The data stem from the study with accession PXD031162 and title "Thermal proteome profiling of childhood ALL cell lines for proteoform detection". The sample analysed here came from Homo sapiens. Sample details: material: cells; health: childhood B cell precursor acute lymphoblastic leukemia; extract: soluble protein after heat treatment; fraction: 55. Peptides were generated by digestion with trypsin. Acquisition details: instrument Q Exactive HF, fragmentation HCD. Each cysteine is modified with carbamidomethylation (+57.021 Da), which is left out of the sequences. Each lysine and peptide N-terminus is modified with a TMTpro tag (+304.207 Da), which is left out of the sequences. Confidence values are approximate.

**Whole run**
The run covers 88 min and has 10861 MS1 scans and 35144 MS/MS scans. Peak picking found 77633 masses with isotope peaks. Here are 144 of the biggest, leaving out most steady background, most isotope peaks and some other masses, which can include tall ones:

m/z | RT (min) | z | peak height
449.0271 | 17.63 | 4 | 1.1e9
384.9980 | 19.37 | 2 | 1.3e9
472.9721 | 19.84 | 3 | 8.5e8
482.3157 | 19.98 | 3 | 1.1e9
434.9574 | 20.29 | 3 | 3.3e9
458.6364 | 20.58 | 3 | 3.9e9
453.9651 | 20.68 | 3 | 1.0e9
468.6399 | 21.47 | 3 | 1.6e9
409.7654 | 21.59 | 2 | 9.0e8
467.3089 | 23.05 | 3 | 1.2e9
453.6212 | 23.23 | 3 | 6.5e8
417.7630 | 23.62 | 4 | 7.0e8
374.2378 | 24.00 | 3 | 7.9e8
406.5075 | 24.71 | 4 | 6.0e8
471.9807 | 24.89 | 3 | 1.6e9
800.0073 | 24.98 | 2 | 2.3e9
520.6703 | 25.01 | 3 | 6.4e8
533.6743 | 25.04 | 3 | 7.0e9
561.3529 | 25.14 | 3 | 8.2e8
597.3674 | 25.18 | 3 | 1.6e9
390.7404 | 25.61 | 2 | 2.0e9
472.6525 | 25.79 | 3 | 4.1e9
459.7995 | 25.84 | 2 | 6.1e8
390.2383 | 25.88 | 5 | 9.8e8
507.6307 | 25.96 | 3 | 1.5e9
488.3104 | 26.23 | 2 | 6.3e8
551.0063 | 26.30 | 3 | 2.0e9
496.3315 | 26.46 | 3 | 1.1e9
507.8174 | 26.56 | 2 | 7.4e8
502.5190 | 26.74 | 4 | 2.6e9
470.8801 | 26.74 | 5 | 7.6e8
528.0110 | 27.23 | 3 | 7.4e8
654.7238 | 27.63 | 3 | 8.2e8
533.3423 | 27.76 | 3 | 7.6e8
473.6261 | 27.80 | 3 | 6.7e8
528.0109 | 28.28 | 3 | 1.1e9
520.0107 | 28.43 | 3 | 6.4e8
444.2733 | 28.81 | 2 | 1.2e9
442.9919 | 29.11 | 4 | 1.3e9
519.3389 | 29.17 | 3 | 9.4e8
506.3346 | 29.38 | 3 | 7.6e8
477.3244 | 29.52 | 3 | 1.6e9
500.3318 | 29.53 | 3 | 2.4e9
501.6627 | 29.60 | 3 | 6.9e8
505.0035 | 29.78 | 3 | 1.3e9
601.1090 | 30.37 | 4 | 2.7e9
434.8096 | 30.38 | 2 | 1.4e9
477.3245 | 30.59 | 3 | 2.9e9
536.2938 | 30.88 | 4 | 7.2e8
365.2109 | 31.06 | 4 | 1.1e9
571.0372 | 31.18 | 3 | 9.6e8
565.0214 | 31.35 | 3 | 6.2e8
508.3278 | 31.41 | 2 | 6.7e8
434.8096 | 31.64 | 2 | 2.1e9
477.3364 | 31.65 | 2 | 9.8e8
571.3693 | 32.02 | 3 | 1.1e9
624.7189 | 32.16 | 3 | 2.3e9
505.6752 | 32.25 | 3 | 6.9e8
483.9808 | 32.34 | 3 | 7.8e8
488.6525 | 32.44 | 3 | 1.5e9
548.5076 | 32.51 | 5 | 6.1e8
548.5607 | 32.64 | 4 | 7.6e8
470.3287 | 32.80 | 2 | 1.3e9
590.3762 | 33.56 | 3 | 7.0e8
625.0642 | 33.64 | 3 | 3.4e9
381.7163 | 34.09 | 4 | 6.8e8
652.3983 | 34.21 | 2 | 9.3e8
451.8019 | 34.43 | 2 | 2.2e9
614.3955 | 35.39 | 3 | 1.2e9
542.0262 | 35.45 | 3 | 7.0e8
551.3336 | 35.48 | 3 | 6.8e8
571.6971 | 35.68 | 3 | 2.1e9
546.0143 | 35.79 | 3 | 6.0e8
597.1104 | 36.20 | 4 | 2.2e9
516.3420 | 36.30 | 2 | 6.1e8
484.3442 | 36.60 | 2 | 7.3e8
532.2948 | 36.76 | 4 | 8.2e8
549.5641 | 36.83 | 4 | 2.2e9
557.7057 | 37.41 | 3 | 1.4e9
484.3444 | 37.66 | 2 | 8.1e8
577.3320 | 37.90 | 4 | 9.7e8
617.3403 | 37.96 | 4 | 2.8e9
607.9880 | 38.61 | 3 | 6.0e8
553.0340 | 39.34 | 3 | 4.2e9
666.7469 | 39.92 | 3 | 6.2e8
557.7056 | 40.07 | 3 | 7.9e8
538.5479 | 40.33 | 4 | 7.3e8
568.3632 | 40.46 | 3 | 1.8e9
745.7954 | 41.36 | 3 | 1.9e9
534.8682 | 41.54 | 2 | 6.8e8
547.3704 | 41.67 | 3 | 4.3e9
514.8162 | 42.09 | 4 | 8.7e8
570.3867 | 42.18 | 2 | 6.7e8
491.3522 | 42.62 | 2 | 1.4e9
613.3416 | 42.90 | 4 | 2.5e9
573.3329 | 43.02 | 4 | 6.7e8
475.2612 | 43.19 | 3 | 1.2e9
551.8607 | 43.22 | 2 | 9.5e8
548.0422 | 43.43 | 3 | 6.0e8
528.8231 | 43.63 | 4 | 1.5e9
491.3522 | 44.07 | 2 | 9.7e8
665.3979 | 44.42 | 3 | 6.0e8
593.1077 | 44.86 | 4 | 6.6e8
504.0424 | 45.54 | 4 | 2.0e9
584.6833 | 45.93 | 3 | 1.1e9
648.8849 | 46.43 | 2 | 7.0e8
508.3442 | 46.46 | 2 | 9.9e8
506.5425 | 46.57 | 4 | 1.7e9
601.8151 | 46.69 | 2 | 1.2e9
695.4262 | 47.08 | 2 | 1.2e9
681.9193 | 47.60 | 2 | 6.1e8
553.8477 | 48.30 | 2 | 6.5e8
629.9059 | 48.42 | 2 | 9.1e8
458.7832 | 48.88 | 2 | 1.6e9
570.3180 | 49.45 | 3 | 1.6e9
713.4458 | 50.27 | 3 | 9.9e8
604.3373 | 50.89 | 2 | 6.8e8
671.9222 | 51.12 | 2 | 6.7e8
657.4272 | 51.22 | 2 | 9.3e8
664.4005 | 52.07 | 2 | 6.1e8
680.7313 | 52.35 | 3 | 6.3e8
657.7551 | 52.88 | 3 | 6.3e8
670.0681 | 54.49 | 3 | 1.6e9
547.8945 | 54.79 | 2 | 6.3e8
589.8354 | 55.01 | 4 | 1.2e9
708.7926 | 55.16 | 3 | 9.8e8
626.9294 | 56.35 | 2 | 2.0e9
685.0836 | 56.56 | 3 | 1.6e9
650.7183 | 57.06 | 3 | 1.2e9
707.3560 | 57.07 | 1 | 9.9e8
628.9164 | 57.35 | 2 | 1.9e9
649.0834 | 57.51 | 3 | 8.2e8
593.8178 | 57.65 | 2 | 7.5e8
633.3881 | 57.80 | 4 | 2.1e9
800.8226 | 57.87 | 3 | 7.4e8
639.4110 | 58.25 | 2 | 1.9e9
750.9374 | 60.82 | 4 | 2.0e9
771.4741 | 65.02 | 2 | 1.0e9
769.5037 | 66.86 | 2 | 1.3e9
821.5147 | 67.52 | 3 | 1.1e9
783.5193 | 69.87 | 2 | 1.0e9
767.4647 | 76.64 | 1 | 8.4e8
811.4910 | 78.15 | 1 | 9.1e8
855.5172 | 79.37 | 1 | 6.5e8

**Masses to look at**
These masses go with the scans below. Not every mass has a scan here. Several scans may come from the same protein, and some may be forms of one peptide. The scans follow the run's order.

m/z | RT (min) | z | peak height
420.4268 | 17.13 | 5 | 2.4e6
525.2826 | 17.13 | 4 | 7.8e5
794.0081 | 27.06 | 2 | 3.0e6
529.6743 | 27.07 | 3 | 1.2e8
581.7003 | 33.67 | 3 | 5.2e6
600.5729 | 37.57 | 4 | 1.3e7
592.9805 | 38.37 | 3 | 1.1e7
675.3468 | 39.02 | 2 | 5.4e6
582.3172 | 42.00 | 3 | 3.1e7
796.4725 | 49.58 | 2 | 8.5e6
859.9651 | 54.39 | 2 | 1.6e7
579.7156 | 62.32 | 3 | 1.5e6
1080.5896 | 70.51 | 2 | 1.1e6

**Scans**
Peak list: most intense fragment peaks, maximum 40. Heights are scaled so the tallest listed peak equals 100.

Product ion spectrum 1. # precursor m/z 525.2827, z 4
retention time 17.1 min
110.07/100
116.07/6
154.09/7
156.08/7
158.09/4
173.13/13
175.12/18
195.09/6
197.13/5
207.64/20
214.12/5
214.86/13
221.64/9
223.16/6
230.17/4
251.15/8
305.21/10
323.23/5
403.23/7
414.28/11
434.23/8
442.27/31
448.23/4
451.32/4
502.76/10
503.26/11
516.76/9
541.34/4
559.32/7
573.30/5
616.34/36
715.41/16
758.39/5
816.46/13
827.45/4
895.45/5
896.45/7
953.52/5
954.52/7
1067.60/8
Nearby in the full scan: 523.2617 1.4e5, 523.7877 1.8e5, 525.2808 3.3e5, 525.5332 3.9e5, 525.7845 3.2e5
Candidates, best first:
- HVCGHHLHTVGGVVER | very high
Source protein: RELT-like protein 1 (RELL1, Q8IUW5)
Fragment assignments:
mz,ion
110.07,H immonium
616.34,y6
442.27,b1
175.12,y1
715.41,y7
816.46,y8
414.28,a1
305.21,tag ion
516.76,b6^2+
221.64,b1^2+
251.15,HL internal
403.23,y3
559.32,y5
195.09,GH internal
223.16,HL-28 internal
953.52,y9
895.45,b5
758.39,b4
573.30,b7^2+
214.12,VGG internal
541.34,b2
158.09,y1-17
448.23,b5^2+

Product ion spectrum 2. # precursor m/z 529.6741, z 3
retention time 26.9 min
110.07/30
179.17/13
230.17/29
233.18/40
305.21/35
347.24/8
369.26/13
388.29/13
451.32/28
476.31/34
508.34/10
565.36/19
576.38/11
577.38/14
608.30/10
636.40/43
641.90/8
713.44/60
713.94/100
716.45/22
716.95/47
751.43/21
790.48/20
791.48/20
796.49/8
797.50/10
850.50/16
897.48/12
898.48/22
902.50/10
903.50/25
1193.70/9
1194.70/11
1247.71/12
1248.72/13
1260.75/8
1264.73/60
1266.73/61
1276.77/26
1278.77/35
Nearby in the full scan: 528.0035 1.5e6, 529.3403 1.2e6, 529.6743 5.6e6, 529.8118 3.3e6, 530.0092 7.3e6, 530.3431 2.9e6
Candidates, best first:
- KVDAGGK | very high
Source protein: Large ribosomal subunit protein eL6 (RPL6, Q02878)
Fragment assignments:
mz,ion
636.40,y4
305.21,tag ion
476.31,b3^2+
451.32,y1
751.43,y5
565.36,y3
850.50,y6
369.26,b1^2+
508.34,y2

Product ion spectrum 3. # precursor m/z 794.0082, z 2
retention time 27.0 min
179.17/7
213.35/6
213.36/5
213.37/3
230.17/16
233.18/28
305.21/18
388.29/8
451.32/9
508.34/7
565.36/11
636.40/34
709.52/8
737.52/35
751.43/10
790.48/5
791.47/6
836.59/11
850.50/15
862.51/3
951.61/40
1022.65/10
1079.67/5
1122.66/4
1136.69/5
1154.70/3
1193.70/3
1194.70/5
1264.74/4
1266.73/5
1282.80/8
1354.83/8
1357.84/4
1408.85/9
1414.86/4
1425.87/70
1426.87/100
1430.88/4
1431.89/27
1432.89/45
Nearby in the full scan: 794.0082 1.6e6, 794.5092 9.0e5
The same neutral mass as scan 2, in a different charge state and at about the same time. Recurring here: scan 2's y1, y2, y3, y4, y5 and y6.
Candidates, best first:
- KVDAGGK | very high
Source protein: Large ribosomal subunit protein eL6 (RPL6, Q02878)
Fragment assignments:
mz,ion
951.61,b3
737.52,b1
636.40,y4
305.21,tag ion
850.50,y6
836.59,b2
565.36,y3
751.43,y5
1022.65,b4
451.32,y1
709.52,a1
508.34,y2
1136.69,b6
1079.67,b5

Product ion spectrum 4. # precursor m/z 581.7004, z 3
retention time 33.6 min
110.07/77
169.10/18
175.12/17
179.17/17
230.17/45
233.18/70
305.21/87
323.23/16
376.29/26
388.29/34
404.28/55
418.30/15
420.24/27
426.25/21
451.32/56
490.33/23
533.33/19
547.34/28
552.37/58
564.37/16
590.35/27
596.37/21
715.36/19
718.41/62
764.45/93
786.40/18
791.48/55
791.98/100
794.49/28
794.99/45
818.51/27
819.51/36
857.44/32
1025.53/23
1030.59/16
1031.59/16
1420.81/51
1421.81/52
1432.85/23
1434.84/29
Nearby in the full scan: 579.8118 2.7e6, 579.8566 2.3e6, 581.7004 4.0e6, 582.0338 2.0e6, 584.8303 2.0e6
Candidates, best first:
- VE(me)KPDTK | high
Source protein: Large ribosomal subunit protein eL6 (RPL6, Q02878)
Fragment assignments:
mz,ion
764.45,y4
305.21,tag ion
552.37,y2
451.32,y1
404.28,b1
547.34,b2
376.29,a1
490.33,b3^2+
596.37,b5^2+

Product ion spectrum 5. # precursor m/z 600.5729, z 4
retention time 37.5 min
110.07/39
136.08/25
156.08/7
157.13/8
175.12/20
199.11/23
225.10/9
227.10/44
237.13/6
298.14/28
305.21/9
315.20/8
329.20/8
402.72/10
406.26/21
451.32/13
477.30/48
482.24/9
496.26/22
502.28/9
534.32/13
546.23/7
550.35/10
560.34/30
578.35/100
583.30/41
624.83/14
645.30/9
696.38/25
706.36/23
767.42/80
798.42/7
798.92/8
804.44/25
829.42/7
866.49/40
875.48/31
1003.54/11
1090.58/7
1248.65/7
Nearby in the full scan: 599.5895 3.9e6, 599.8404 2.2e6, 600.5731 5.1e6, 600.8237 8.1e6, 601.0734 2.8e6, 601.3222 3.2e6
Candidates, best first:
- TATPEAIYGTSHVAISPSHR | very high
Source protein: Leucine--tRNA ligase, mitochondrial (LARS2, Q15031)
Fragment assignments:
mz,ion
578.35,b3
767.42,y7
477.30,b2
227.10,PE internal
583.30,y5
866.49,y8
110.07,H immonium
875.48,b6
560.34,b3-18
298.14,PEA internal
696.38,y6
804.44,b5
136.08,Y immonium
706.36,y13^2+
199.11,TP internal
496.26,y4
406.26,b1
175.12,y1
624.83,y12^2+
1003.54,y9
550.35,a3
305.21,tag ion
225.10,SH internal
502.28,y9^2+
798.92,y15^2+ isotope
1248.65,y12
1090.58,y10
798.42,y15^2+
237.13,HV internal

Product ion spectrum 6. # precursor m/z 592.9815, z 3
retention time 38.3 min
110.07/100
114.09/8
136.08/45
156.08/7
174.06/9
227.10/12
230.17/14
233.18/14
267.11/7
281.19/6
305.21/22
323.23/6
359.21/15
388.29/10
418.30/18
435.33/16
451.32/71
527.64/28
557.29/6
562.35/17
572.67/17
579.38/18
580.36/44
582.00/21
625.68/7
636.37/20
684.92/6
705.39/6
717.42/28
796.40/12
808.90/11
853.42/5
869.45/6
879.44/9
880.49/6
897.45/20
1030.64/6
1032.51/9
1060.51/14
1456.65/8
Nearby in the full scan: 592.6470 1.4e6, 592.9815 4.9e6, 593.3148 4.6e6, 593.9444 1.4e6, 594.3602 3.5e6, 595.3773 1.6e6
Candidates, best first:
- LW(diox)CTYHEK | high
Source protein: Aldo-keto reductase family 1 member B1 (AKR1B1, P15121)
Fragment assignments:
mz,ion
110.07,H immonium
451.32,y1
136.08,Y immonium
580.36,y2
717.42,y3
305.21,tag ion
636.37,b2
897.45,b4
418.30,b1
562.35,y2-18
359.21,y3^2+
1060.51,b5
796.40,b3
1032.51,a5
879.44,b4-18
267.11,HE internal
869.45,a4
880.49,y4

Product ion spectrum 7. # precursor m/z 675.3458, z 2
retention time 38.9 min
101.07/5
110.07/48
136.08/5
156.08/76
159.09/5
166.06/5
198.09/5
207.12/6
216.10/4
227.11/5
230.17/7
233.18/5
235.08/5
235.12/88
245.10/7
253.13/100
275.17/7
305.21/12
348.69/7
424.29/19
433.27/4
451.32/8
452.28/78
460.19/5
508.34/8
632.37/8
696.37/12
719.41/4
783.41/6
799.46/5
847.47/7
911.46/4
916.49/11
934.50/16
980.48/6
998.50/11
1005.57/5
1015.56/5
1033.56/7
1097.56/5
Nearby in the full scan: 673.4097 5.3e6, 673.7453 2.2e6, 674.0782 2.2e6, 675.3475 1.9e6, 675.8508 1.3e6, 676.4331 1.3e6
Candidates, best first:
- FPM(ox)SQSVPH | very high
Source protein: Exocyst complex component 6 (EXOC6, Q8TAG9)
Fragment assignments:
mz,ion
253.13,y2
235.12,y2-18
452.28,b1
156.08,y1
110.07,H immonium
424.29,a1
934.50,b6-64
696.37,b3
305.21,tag ion
998.50,b6
632.37,b3-64
1033.56,b7-64
245.10,PM(ox) internal
847.47,b5-64
980.48,b6-18
783.41,b4
235.08,M(ox)S internal
460.19,PM(ox)SQ internal
101.07,Q immonium
1097.56,b7
198.09,SQ-18 internal
911.46,b5
719.41,b4-64
216.10,SQ internal

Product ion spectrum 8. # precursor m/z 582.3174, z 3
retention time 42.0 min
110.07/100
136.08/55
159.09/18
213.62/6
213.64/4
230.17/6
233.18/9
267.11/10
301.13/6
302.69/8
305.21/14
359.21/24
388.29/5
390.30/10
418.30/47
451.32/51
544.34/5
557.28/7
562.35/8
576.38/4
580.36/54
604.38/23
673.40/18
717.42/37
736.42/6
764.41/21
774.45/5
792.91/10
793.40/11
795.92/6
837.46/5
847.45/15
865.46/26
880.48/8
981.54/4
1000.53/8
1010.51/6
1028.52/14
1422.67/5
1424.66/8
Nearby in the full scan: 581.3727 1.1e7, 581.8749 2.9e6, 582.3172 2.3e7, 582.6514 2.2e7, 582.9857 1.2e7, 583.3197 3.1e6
Compared with scan 6, the neutral mass is about 31.99 Da lighter. Recurring here: scan 6's b1, y1, y2, y3, y3^2+ and y4. Shifted by that mass: scan 6's b2 to 604.38, b3 to 764.41, b4 to 865.46, b5 to 1028.52.
Candidates, best first:
- LWCTYHEK | very high
Source protein: Aldo-keto reductase family 1 member B1 (AKR1B1, P15121)
Fragment assignments:
mz,ion
110.07,H immonium
136.08,Y immonium
580.36,y2
451.32,y1
418.30,b1
717.42,y3
865.46,b4
359.21,y3^2+
604.38,b2
764.41,b3
159.09,W immonium
847.45,b4-18
1028.52,b5
305.21,tag ion
390.30,a1
267.11,HE internal
1000.53,a5
562.35,y2-18
880.48,y4
1010.51,b5-18
736.42,a3
301.13,YH internal
837.46,a4
576.38,a2
981.54,y5

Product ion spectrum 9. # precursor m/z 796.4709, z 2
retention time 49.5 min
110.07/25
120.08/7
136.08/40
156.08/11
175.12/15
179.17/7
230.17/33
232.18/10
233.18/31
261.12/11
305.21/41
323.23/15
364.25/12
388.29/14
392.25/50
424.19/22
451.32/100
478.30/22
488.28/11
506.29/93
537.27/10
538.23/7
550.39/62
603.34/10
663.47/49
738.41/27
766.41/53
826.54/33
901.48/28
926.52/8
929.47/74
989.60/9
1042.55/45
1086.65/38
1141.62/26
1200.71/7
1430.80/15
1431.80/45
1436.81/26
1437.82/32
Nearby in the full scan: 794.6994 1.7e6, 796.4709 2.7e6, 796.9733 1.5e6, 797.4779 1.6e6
Candidates, best first:
- SNPYYIVK | very high
Source protein: Structural maintenance of chromosomes protein 3 (SMC3, Q9UQE7)
Fragment assignments:
mz,ion
451.32,y1
506.29,b2
929.47,b5
550.39,y2
766.41,b4
392.25,b1
663.47,y3
1042.55,b6
305.21,tag ion
136.08,Y immonium
1086.65,y6
826.54,y4
901.48,a5
738.41,a4
1141.62,b7
478.30,a2
424.19,PYY internal
364.25,a1
261.12,PY internal
488.28,b2-18
603.34,b3
537.27,PYYI internal
989.60,y5
538.23,NPYY internal
1200.71,y7

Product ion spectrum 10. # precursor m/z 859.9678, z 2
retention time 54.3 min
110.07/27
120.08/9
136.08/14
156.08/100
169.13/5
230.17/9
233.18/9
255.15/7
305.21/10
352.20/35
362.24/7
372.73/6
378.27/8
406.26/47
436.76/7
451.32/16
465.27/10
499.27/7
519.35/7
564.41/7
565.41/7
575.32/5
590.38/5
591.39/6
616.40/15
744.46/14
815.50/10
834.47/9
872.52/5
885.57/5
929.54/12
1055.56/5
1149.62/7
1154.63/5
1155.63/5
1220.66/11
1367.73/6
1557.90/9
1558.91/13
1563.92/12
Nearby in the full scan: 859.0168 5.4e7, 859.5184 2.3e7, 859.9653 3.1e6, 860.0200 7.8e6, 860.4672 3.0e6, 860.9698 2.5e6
Candidates, best first:
- TPIQAGGYGAFPVH | very high
Source protein: Serine/threonine-protein kinase B-raf (BRAF, P15056)
Fragment assignments:
mz,ion
156.08,y1
406.26,b1
352.20,y3
110.07,H immonium
616.40,b3
136.08,Y immonium
744.46,b4
929.54,b7
1220.66,b10
305.21,tag ion
815.50,b5
120.08,F immonium
378.27,a1
499.27,y4
1149.62,b9
255.15,y2
1367.73,b11
872.52,b6

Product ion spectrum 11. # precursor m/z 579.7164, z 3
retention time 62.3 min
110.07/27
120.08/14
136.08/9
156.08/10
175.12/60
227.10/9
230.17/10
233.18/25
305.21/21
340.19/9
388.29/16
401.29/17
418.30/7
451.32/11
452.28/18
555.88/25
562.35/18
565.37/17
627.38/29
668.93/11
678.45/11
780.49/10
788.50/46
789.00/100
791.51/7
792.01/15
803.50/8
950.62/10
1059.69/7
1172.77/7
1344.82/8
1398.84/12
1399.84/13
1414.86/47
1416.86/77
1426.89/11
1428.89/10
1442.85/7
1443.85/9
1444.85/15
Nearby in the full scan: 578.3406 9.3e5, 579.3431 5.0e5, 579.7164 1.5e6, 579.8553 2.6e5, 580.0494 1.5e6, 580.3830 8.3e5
Candidates, best first:
- FLLKPELLR | very high
Source protein: ATP-dependent RNA helicase DDX39A (DDX39A, O00148) (or a close relative)
Fragment assignments:
mz,ion
175.12,y1
627.38,y5
555.88,b4^2+
305.21,tag ion
452.28,b1
565.37,b2
401.29,y3
120.08,F immonium
668.93,b6^2+
678.45,b3
340.19,PEL internal
1059.69,y6
1172.77,y7

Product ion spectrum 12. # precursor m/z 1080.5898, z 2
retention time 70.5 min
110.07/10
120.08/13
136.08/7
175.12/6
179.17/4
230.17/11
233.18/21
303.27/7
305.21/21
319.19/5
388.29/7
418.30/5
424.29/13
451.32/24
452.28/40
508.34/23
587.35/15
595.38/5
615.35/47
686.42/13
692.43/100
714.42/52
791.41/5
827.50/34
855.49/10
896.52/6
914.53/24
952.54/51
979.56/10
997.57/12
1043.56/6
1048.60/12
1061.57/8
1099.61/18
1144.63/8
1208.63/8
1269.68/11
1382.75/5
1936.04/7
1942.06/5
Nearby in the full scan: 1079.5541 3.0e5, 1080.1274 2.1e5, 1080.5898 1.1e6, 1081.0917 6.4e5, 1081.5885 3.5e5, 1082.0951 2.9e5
Candidates, best first:
- FYVLSM(ox)FPYPSGK | very high
Source protein: Leucine--tRNA ligase, mitochondrial (LARS2, Q15031)
Fragment assignments:
mz,ion
692.43,y4
714.42,b3
952.54,y6
615.35,b2
452.28,b1
827.50,b4
914.53,b5
451.32,y1
508.34,y2
305.21,tag ion
1099.61,y7
587.35,a2
120.08,F immonium
686.42,a3
424.29,a1
1048.60,prec-64^2+
997.57,b6-64
1269.68,y9-64
855.49,y5
1208.63,b7
1144.63,b7-64
1061.57,b6
136.08,Y immonium
1043.56,b6-18
896.52,b5-18
595.38,y3

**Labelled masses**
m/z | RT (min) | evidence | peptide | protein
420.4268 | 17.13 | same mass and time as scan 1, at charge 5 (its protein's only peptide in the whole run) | HVCGHHLHTVGGVVER | RELL1 (rests on one peptide)
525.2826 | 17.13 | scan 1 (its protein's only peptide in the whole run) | HVCGHHLHTVGGVVER | RELL1 (rests on one peptide)
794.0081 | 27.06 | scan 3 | KVDAGGK | RPL6
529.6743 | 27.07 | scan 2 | KVDAGGK | RPL6
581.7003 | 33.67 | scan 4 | VE(me)KPDTK | RPL6
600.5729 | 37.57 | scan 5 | TATPEAIYGTSHVAISPSHR | LARS2
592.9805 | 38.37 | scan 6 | LW(diox)CTYHEK | AKR1B1
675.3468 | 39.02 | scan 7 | FPM(ox)SQSVPH | EXOC6
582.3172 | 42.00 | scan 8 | LWCTYHEK | AKR1B1
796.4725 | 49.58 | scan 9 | SNPYYIVK | SMC3
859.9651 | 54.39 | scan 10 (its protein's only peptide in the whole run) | TPIQAGGYGAFPVH | BRAF (rests on one peptide)
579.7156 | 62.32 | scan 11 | FLLKPELLR | DDX39A (or a close relative)
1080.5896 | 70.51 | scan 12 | FYVLSM(ox)FPYPSGK | LARS2

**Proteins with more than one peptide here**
- Scans 2, 3 and 4: 2 peptides of Large ribosomal subunit protein eL6 (RPL6, Q02878). These scans cover residues 6-12 and 20-26 of its 288 residues.
- Scans 5 and 12: 2 peptides of Leucine--tRNA ligase, mitochondrial (LARS2, Q15031). These scans cover residues 84-96 and 300-319 of its 903 residues.